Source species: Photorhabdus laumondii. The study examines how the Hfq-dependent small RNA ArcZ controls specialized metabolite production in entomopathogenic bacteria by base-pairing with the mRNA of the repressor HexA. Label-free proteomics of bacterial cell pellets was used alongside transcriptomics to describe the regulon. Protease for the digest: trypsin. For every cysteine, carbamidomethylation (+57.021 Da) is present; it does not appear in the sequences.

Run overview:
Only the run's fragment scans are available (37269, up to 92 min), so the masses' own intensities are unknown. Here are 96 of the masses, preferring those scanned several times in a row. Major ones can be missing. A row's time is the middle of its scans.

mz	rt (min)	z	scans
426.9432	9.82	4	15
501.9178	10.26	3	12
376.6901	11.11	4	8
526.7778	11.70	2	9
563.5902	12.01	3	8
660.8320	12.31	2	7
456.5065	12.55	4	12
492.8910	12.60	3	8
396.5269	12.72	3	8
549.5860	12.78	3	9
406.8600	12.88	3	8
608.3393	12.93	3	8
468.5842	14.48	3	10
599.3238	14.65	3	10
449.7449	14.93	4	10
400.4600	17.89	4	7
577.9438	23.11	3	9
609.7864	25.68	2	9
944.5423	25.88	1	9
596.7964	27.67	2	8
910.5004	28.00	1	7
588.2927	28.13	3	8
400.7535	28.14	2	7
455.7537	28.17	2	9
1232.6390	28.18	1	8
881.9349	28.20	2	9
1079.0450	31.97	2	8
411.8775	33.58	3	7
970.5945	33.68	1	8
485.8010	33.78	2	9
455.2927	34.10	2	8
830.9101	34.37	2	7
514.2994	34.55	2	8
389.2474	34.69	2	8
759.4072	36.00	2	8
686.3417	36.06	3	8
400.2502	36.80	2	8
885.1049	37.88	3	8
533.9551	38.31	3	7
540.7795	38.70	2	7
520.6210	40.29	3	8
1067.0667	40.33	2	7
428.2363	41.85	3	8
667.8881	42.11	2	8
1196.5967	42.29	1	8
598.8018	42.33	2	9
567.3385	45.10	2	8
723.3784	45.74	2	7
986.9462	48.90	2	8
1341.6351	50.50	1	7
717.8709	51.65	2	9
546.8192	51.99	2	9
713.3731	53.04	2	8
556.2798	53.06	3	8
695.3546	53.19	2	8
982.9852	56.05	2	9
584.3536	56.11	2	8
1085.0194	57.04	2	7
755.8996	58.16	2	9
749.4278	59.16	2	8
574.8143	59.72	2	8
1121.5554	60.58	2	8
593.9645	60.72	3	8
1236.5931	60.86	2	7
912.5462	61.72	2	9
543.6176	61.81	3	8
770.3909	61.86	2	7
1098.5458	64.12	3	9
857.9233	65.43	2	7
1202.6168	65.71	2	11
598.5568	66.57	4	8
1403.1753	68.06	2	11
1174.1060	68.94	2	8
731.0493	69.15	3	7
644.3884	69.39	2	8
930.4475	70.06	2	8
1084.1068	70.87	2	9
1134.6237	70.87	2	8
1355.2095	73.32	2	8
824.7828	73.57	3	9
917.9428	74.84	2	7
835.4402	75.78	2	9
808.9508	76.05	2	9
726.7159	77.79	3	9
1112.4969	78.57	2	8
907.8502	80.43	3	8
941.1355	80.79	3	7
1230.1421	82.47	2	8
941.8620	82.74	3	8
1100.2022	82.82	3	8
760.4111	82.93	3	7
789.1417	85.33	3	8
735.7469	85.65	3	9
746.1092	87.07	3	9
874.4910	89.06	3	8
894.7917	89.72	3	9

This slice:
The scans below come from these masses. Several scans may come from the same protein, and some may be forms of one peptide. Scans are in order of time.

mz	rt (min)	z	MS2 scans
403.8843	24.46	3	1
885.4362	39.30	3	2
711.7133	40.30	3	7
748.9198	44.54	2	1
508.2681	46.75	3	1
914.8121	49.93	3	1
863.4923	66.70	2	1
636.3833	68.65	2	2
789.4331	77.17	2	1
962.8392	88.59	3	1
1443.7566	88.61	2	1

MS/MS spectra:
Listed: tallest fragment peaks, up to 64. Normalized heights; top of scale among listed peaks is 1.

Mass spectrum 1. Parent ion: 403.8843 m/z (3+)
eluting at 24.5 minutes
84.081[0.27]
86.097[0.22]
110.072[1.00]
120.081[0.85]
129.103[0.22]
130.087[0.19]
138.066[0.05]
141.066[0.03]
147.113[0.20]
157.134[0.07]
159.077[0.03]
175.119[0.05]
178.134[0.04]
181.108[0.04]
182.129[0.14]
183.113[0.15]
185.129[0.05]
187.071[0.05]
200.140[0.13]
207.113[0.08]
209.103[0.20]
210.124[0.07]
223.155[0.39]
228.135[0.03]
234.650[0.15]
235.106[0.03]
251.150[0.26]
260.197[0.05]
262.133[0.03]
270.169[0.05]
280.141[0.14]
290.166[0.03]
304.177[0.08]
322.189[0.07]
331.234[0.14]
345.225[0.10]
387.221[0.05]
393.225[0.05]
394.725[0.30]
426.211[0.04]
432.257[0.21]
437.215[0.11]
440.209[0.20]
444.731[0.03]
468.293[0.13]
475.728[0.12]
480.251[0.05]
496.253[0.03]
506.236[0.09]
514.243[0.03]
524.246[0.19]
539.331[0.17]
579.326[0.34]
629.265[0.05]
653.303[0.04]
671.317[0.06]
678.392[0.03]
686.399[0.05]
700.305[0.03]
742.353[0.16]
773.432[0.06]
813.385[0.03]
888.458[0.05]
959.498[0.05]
Likeliest peptide: HIADSFAHALK - very high, 99%
From: UPF0352 protein plu2871 (plu2871, Q7N351)
Assigned peaks: {"immonium K-NH3": 84.081, "immonium L/I": 86.097, "immonium H": 110.072, "immonium F": 120.081, "y1-H2O": 129.103, "y1-NH3": 130.087, "y1": 147.113, "internal IA-CO": 157.134, "internal AD-CO": 159.077, "internal AH-CO": 181.108, "internal IA": 185.129, "internal AD": 187.071, "internal SF-CO": 207.113, "internal AH": 209.103, "a2": 223.155, "y4 2+": 234.650, "internal SF": 235.106, "b2": 251.150, "y2": 260.197, "y5 2+": 270.169, "internal AHA": 280.141, "b3-H2O": 304.177, "b3": 322.189, "y3": 331.234, "y7 2+": 387.221, "internal AHAL": 393.225, "b4": 437.215, "b8 2+": 440.209, "y8 2+": 444.731, "y4": 468.293, "b9 2+": 475.728, "y9 2+": 480.251, "a5": 496.253, "b5-H2O": 506.236, "b5": 524.246, "y5": 539.331, "b6-H2O": 653.303, "b6": 671.317, "y6": 686.399, "b7": 742.353, "y7": 773.432, "y8": 888.458, "y9": 959.498}
Looks chimeric with: QVFSGIR/2 at m/z 403.73, with y1 175.119, b2 228.135, y3 345.225, y4 432.257, y5 579.326, y6 678.392

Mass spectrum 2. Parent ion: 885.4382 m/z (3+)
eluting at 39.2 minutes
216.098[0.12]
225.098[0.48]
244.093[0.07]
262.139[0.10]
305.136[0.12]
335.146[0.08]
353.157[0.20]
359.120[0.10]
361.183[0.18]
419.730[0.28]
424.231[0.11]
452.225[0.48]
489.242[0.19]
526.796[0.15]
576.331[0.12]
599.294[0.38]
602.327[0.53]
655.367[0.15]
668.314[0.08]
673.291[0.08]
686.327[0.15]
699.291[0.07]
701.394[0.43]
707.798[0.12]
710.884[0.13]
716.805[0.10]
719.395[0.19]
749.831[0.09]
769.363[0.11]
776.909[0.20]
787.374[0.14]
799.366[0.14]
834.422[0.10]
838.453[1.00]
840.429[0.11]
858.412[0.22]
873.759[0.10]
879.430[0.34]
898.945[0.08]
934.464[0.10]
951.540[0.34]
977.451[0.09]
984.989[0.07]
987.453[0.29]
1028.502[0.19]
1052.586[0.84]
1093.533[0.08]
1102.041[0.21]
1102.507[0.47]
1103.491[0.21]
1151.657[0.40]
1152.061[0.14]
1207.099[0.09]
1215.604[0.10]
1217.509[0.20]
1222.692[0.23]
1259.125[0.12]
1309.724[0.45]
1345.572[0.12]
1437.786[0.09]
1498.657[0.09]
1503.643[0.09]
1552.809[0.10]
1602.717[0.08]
Likeliest peptide: no reliable match
Several fragments fit a peptide of similar m/z: HSQVFSTAEDNQSAVTIHVLQGER/3 at m/z 885.11, with b2 225.098, b3 353.157, y3 361.183, b4 452.225, y4 489.242, b5 599.294, y5 602.327, b6 686.327, y6 701.394, b7 787.374, y7 838.453, b8 858.412, y8 951.540, b9 987.453, y9 1052.586, y10 1151.657, y11 1222.692, y12 1309.724, y13 1437.786

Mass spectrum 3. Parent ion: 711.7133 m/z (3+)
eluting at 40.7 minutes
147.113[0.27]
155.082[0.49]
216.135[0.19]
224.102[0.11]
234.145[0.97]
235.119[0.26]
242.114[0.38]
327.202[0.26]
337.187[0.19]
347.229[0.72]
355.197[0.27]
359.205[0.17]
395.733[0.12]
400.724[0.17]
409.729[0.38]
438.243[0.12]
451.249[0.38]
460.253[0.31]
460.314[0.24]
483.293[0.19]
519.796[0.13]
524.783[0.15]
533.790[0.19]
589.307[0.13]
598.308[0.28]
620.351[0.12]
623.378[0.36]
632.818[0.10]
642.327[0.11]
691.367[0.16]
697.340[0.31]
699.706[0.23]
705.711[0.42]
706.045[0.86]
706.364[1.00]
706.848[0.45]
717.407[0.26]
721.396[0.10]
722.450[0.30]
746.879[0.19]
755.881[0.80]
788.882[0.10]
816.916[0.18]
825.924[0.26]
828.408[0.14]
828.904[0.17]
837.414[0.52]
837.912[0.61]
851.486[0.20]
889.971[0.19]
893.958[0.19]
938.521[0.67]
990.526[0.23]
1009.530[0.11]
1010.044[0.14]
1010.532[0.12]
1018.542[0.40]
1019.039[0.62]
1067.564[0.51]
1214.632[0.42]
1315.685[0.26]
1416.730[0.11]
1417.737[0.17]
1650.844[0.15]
Likeliest peptide: not identified

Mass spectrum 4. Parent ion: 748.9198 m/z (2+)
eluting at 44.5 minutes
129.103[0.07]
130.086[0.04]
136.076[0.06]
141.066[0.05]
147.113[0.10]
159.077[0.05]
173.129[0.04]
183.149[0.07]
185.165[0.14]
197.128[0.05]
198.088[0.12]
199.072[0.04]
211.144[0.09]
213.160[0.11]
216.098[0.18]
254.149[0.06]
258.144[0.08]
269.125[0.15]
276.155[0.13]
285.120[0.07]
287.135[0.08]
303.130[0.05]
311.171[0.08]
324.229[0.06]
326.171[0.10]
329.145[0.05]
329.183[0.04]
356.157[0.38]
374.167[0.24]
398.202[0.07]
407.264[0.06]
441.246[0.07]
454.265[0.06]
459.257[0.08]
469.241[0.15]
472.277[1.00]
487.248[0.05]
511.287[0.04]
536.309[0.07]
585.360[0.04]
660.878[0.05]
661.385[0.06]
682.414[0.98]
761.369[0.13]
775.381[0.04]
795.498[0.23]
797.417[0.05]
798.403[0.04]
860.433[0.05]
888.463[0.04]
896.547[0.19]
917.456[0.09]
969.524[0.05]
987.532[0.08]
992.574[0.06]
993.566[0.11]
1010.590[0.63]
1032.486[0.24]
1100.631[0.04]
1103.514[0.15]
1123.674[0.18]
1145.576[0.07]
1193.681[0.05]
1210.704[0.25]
Likeliest peptide: ASQSINTLPLPVEK - very high, 99%
From: Ribosomal RNA small subunit methyltransferase E (rsmE, A0A6L9JQB1)
Assigned peaks: {"y1-H2O": 129.103, "y1-NH3": 130.086, "b2-H2O": 141.066, "y1": 147.113, "b2": 159.077, "internal LP-CO": 183.149, "internal PV": 197.128, "internal SQ-H2O": 198.088, "internal LP": 211.144, "internal SQ": 216.098, "y2-H2O": 258.144, "b3-H2O": 269.125, "y2": 276.155, "internal SQS-H2O": 285.120, "b3": 287.135, "internal SQS": 303.130, "internal QSI-H2O": 311.171, "internal LPL": 324.229, "internal PVE": 326.171, "internal QSI": 329.183, "b4-H2O": 356.157, "b4": 374.167, "internal PLPV": 407.264, "y4-H2O": 454.265, "a5": 459.257, "b5-H2O": 469.241, "y4": 472.277, "b5": 487.248, "internal PLPVE": 536.309, "y5": 585.360, "y12-H2O 2+": 660.878, "y12-H2O 2+ M+1": 661.385, "y6": 682.414, "y7": 795.498, "b8-H2O": 797.417, "b8-NH3": 798.403, "y8": 896.547, "y9-H2O": 992.574, "y9-NH3": 993.566, "y9": 1010.590, "y10": 1123.674, "y11-NH3": 1193.681, "y11": 1210.704}

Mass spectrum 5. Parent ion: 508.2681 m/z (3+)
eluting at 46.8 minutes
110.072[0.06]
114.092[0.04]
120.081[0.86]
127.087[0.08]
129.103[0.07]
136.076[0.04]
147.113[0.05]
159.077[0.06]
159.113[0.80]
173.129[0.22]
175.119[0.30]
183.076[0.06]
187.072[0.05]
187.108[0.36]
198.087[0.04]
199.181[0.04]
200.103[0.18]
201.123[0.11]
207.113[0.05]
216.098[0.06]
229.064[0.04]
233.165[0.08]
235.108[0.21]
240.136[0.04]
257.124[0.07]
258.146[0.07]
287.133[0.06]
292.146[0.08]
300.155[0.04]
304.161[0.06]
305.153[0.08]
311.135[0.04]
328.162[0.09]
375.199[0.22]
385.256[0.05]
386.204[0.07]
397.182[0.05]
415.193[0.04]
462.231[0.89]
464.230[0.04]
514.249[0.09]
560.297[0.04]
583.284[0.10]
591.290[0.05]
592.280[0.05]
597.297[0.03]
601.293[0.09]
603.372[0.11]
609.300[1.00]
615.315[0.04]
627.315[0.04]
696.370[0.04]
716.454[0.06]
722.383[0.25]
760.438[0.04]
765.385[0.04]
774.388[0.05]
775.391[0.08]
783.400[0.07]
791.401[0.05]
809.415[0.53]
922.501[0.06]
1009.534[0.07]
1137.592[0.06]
Likeliest peptide: EGVLGFLYEDPKR - low, 40%; alternatively SLIEAAFSQLSAER at M+1 - very low, 25%
From: Phage tail tape measure protein (GPY51_15010, A0A6L9JMV3), if the peptide is right
Assigned peaks under the best match: {"immonium F": 120.081, "immonium Y": 136.076, "a2": 159.077, "y1": 175.119, "b2": 187.072, "y4 2+": 258.146, "y5-NH3": 627.315}

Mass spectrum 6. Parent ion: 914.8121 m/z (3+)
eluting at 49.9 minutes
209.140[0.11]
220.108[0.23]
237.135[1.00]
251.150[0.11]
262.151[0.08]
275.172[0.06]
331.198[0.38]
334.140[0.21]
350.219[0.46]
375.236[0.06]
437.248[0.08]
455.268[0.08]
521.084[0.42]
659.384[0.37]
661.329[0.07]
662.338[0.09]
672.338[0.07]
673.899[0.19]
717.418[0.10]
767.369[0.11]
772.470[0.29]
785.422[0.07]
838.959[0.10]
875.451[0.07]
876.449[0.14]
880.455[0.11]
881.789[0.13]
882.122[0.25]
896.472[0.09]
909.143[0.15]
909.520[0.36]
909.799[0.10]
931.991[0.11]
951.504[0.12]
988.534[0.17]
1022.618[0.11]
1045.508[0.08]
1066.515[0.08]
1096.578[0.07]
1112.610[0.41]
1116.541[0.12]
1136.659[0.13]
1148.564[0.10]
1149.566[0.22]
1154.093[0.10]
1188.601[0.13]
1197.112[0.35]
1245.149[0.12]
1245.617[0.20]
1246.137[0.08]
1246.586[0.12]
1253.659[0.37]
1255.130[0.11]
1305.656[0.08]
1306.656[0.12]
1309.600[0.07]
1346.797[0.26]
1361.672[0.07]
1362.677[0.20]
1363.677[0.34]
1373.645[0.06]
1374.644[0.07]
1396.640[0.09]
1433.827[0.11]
Likeliest peptide: VHISNSELADNESPLNLHLGQVISR - very high, 99%
From: Ribosomal RNA small subunit methyltransferase E (rsmE, A0A6L9JQB1)
Assigned peaks: {"a2": 209.140, "b2": 237.135, "internal HI": 251.150, "y2": 262.151, "b3": 350.219, "y3": 375.236, "b4": 437.248, "y8 2+": 455.268, "y6": 659.384, "y12 2+": 673.899, "y13 2+": 717.418, "b7": 767.369, "y7": 772.470, "y15 2+": 838.959, "b8": 880.455, "y24 3+": 881.789, "y24 3+ M+1": 882.122, "y16 2+": 896.472, "precursor-NH3 3+": 909.143, "y8": 909.520, "y17 2+": 931.991, "y18 2+": 988.534, "y9": 1022.618, "b10": 1066.515, "y20 2+": 1096.578, "y10": 1136.659, "y22-NH3 2+": 1188.601, "y22 2+": 1197.112, "y23-NH3 2+": 1245.149, "y23 2+": 1253.659, "b12": 1309.600, "y12": 1346.797, "b13": 1396.640, "y13": 1433.827}

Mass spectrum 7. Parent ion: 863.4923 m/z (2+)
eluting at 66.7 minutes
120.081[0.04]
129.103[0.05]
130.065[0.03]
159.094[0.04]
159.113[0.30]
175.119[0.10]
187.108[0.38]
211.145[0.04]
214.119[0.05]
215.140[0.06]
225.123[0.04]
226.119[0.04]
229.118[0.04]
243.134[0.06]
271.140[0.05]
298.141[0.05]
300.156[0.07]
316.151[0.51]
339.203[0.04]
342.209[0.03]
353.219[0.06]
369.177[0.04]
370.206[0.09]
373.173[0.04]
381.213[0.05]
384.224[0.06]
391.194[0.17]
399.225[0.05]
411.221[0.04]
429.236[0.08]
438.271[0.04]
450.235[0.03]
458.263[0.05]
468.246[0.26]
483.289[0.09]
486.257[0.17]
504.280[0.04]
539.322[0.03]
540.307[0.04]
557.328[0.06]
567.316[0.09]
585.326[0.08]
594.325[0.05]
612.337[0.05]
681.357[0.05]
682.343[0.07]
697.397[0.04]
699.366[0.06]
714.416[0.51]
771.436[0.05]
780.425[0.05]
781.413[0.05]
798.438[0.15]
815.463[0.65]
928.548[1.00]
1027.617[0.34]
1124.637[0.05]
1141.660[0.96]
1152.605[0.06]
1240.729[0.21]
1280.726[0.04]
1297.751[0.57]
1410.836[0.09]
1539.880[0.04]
Likeliest peptide: SVELGVNVITPLISER - very high, 99%
From: Ribosomal RNA small subunit methyltransferase E (rsmE, A0A6L9JQB1)
Assigned peaks: {"a2": 159.113, "y1": 175.119, "b2": 187.108, "internal PL": 211.145, "internal VN": 214.119, "internal IT": 215.140, "internal EL-H2O": 225.123, "internal VE": 229.118, "internal EL": 243.134, "internal GVN": 271.140, "b3-H2O": 298.141, "internal ELG": 300.156, "b3": 316.151, "internal GVNV": 370.206, "internal LGVN": 384.224, "y3": 391.194, "internal VELG": 399.225, "b4-H2O": 411.221, "b4": 429.236, "a5": 458.263, "b5-H2O": 468.246, "b5": 486.257, "y4": 504.280, "internal PLISE": 540.307, "a6": 557.328, "b6-H2O": 567.316, "b6": 585.326, "b7-H2O": 681.357, "b7-NH3": 682.343, "b7": 699.366, "y6": 714.416, "b8-H2O": 780.425, "b8-NH3": 781.413, "b8": 798.438, "y7": 815.463, "y8": 928.548, "y9": 1027.617, "y10-NH3": 1124.637, "y10": 1141.660, "y11": 1240.729, "y12-NH3": 1280.726, "y12": 1297.751, "y13": 1410.836, "y14": 1539.880}

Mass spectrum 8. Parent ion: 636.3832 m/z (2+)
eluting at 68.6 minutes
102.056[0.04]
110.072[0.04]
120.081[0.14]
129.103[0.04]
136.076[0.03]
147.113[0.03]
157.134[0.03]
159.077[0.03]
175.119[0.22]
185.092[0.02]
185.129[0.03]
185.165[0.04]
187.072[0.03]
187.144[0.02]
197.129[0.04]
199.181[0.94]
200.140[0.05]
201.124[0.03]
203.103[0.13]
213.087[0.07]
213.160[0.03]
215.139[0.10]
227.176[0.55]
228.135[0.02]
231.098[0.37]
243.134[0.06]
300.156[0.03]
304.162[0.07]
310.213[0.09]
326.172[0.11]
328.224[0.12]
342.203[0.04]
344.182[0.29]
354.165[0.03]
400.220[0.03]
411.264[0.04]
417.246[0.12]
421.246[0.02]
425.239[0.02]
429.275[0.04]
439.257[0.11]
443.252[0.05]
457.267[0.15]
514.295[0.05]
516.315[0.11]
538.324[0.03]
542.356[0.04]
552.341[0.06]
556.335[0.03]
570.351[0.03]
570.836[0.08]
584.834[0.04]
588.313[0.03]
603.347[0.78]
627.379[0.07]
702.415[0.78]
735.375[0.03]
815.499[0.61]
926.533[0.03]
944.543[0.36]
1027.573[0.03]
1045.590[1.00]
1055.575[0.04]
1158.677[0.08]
Likeliest peptide: LLTELVSVLER - very high, 99%
From: UPF0352 protein plu2871 (plu2871, Q7N351)
Assigned peaks: {"immonium E": 102.056, "y1": 175.119, "internal LV-CO": 185.165, "internal LT-CO": 187.144, "internal LT-H2O": 197.129, "a2": 199.181, "internal TE-CO": 203.103, "internal TE-H2O": 213.087, "internal LV": 213.160, "internal LT": 215.139, "b2": 227.176, "internal TE": 231.098, "internal EL": 243.134, "y2": 304.162, "b3-H2O": 310.213, "internal LTE-H2O": 326.172, "b3": 328.224, "internal ELV": 342.203, "internal LTE": 344.182, "y3-NH3": 400.220, "y3": 417.246, "a4": 429.275, "b4-H2O": 439.257, "internal TELV": 443.252, "b4": 457.267, "y9-H2O 2+": 514.295, "y4": 516.315, "a5": 542.356, "b5-H2O": 552.341, "b5": 570.351, "y10-H2O 2+": 570.836, "y5": 603.347, "precursor-H2O 2+": 627.379, "y6": 702.415, "y7": 815.499, "y8-H2O": 926.533, "y8": 944.543, "y9-H2O": 1027.573, "y9": 1045.590, "y10": 1158.677}

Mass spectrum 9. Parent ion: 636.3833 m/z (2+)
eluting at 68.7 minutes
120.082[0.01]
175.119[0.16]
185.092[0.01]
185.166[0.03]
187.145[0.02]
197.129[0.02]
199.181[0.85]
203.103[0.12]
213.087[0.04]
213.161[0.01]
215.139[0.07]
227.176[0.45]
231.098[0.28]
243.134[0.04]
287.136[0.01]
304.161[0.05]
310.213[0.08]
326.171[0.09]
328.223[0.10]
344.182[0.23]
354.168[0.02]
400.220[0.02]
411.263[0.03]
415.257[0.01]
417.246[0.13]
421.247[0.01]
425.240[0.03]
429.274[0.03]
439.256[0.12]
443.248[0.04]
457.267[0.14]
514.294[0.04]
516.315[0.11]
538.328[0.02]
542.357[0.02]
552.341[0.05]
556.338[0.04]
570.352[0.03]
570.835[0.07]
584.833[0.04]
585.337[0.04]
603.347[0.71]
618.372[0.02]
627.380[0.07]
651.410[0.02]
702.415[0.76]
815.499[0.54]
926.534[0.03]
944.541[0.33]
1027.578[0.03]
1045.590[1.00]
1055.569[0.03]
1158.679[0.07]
The same precursor as scan 8 and at about the same time. Shared peaks include scan 8's y3, y4, y5, y6, y7, y8, y9 and y10.
Likeliest peptide: LLTELVSVLER - very high, 99%
From: UPF0352 protein plu2871 (plu2871, Q7N351)
Assigned peaks: {"y1": 175.119, "internal LV-CO": 185.166, "internal LT-CO": 187.145, "internal LT-H2O": 197.129, "a2": 199.181, "internal TE-CO": 203.103, "internal TE-H2O": 213.087, "internal LV": 213.161, "internal LT": 215.139, "b2": 227.176, "internal TE": 231.098, "internal EL": 243.134, "y2-NH3": 287.136, "y2": 304.161, "b3-H2O": 310.213, "internal LTE-H2O": 326.171, "b3": 328.223, "internal LTE": 344.182, "y3-NH3": 400.220, "y3": 417.246, "a4": 429.274, "b4-H2O": 439.256, "internal TELV": 443.248, "b4": 457.267, "y9-H2O 2+": 514.294, "y4": 516.315, "a5": 542.357, "b5-H2O": 552.341, "b5": 570.352, "y10-H2O 2+": 570.835, "y5-H2O": 585.337, "y5": 603.347, "precursor-H2O 2+": 627.380, "b6-H2O": 651.410, "y6": 702.415, "y7": 815.499, "y8-H2O": 926.534, "y8": 944.541, "y9-H2O": 1027.578, "y9": 1045.590, "y10": 1158.679}

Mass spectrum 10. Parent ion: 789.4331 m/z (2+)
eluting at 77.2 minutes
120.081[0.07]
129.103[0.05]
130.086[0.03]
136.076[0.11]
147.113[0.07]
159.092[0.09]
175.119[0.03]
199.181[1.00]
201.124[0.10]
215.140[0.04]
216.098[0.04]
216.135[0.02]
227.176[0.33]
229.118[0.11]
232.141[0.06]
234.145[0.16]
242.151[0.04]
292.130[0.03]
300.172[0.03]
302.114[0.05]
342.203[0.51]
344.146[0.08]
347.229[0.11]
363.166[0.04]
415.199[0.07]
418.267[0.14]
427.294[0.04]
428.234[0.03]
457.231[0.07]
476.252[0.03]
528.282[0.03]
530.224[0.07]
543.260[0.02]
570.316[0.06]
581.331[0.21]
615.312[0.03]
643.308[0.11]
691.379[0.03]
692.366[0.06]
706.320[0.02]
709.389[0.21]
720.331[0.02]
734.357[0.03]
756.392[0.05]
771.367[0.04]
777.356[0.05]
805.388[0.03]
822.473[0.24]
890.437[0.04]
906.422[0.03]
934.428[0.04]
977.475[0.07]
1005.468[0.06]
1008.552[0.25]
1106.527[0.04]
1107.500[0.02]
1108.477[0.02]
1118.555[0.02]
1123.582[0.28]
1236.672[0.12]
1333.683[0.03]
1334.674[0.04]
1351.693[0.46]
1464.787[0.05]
Likeliest peptide: IIDLDWLQYALSK - very high, 99%
From: Uncharacterized protein (GPY51_22615, A0A6L9JQC5)
Assigned peaks: {"y1-H2O": 129.103, "y1-NH3": 130.086, "immonium Y": 136.076, "y1": 147.113, "immonium W": 159.092, "a2": 199.181, "internal LS": 201.124, "y2-H2O": 216.135, "b2": 227.176, "internal ID": 229.118, "y2": 234.145, "internal LQ": 242.151, "internal QY": 292.130, "internal WL": 300.172, "internal DW": 302.114, "b3": 342.203, "internal DLD": 344.146, "y3": 347.229, "internal QYA": 363.166, "internal LDW": 415.199, "y4": 418.267, "internal WLQ": 428.234, "internal IDLD": 457.231, "internal LQYA": 476.252, "internal LDWL": 528.282, "internal DLDW": 530.224, "internal DWLQ": 543.260, "b5": 570.316, "y5": 581.331, "y6-H2O": 691.379, "y6-NH3": 692.366, "y6": 709.389, "b6": 756.392, "y7": 822.473, "y8": 1008.552, "y9": 1123.582, "y10": 1236.672, "y11-H2O": 1333.683, "y11-NH3": 1334.674, "y11": 1351.693, "y12": 1464.787}

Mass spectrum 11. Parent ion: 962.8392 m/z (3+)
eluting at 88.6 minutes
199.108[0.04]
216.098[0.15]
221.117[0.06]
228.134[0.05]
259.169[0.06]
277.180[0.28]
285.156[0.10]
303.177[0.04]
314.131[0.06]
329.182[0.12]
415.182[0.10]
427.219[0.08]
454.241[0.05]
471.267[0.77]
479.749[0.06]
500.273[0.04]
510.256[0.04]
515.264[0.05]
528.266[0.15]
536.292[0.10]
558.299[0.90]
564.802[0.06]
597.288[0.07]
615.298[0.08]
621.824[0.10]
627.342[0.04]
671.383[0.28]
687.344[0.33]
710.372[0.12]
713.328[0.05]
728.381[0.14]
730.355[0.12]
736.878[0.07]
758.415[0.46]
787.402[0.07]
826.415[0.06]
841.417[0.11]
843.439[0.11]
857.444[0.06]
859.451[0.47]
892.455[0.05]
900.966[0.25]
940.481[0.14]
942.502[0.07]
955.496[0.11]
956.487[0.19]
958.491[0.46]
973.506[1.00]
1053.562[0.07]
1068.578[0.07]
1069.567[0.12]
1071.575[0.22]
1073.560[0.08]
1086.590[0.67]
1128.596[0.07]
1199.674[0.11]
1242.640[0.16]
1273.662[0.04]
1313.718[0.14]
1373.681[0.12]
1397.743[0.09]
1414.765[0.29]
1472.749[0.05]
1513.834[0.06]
Likeliest peptide: TPTDLSLMVLGNMVTNLINTSISPAQR - very high, 98%
From: UPF0352 protein plu2871 (plu2871, Q7N351)
Assigned peaks: {"b2": 199.108, "internal TN": 216.098, "internal NL": 228.134, "internal LGN": 285.156, "y2": 303.177, "internal PTD": 314.131, "internal TNL": 329.182, "b4": 415.182, "internal PTDL": 427.219, "y4-NH3": 454.241, "y4": 471.267, "a5": 500.273, "b5-H2O": 510.256, "b5": 528.266, "y5": 558.299, "b6-H2O": 597.288, "b6": 615.298, "internal PTDLSL": 627.342, "y6": 671.383, "b7-H2O": 710.372, "b7": 728.381, "y7": 758.415, "b8-H2O": 841.417, "b9-H2O": 940.481, "y9-H2O": 955.496, "y9-NH3": 956.487, "b9": 958.491, "y9": 973.506, "b10-H2O": 1053.562, "y10-H2O": 1068.578, "y10-NH3": 1069.567, "b10": 1071.575, "y10": 1086.590, "b11": 1128.596, "y11": 1199.674, "b12": 1242.640, "y12": 1313.718, "b13": 1373.681, "y13-NH3": 1397.743, "y13": 1414.765, "b14": 1472.749, "y14": 1513.834}

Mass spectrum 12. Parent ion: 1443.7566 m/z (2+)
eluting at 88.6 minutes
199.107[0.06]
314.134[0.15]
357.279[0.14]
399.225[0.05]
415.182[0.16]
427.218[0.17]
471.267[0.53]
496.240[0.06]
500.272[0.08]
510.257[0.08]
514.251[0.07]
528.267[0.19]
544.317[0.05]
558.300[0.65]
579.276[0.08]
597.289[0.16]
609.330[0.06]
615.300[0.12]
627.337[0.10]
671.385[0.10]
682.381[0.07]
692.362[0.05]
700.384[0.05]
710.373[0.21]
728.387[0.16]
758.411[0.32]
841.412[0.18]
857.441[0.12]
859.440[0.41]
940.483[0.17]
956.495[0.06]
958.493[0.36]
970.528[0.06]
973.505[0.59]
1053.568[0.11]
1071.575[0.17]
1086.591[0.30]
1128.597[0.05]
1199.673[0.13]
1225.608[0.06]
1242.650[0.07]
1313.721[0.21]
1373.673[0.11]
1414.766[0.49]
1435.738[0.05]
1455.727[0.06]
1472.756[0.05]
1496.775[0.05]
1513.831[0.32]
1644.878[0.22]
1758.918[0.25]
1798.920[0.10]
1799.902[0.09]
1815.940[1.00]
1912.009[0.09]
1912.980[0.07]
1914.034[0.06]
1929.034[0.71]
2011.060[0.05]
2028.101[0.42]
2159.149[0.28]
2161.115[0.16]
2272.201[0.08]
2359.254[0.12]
The same neutral mass as scan 11, in a different charge state and at about the same time. Shared peaks include that scan's y6, y7, y9, y10, y11, y12, y13 and y14.
Likeliest peptide: TPTDLSLMVLGNMVTNLINTSISPAQR - very high, 99%
From: UPF0352 protein plu2871 (plu2871, Q7N351)
Assigned peaks: {"b2": 199.107, "internal PTD": 314.134, "b4": 415.182, "internal PTDL": 427.218, "y4": 471.267, "a5": 500.272, "b5-H2O": 510.257, "internal PTDLS": 514.251, "b5": 528.267, "y5": 558.300, "b6-H2O": 597.289, "b6": 615.300, "internal PTDLSL": 627.337, "y6": 671.385, "a7": 700.384, "b7-H2O": 710.373, "b7": 728.387, "y7": 758.411, "b8-H2O": 841.412, "b9-H2O": 940.483, "b9": 958.493, "y9": 973.505, "b10-H2O": 1053.568, "b10": 1071.575, "y10": 1086.591, "b11": 1128.597, "y11": 1199.673, "b12-NH3": 1225.608, "b12": 1242.650, "y12": 1313.721, "b13": 1373.673, "y13": 1414.766, "b14-NH3": 1455.727, "b14": 1472.756, "y14": 1513.831, "y15": 1644.878, "y16": 1758.918, "y17-NH3": 1798.920, "y17-NH3 M+1": 1799.902, "y17": 1815.940, "y18-NH3": 1912.009, "y18": 1929.034, "y20": 2159.149, "y21": 2272.201, "y22": 2359.254}

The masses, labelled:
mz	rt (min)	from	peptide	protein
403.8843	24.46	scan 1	HIADSFAHALK	plu2871
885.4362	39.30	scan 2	not assigned	-
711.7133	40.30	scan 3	not assigned	-
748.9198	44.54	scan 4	ASQSINTLPLPVEK	rsmE
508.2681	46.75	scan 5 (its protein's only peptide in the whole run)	EGVLGFLYEDPKR (only a guess)	Phage tail tape measure protein (A0A6L9JMV3), if the peptide is right (rests on one peptide)
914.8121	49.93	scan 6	VHISNSELADNESPLNLHLGQVISR	rsmE
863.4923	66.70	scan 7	SVELGVNVITPLISER	rsmE
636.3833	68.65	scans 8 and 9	LLTELVSVLER	plu2871
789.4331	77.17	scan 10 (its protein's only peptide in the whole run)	IIDLDWLQYALSK	Uncharacterized protein (A0A6L9JQC5) (rests on one peptide)
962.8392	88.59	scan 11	TPTDLSLMVLGNMVTNLINTSISPAQR	plu2871
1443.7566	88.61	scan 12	TPTDLSLMVLGNMVTNLINTSISPAQR	plu2871

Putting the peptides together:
- Scans 1, 8, 9, 11 and 12: 3 peptides of UPF0352 protein plu2871 (plu2871, Q7N351). These scans cover residues 15-25, 28-54 and 56-66 of its 75 residues.
- Scans 4, 6 and 7: 3 peptides of Ribosomal RNA small subunit methyltransferase E (rsmE, A0A6L9JQB1). These scans cover residues 64-88, 99-114 and 175-188 of its 243 residues.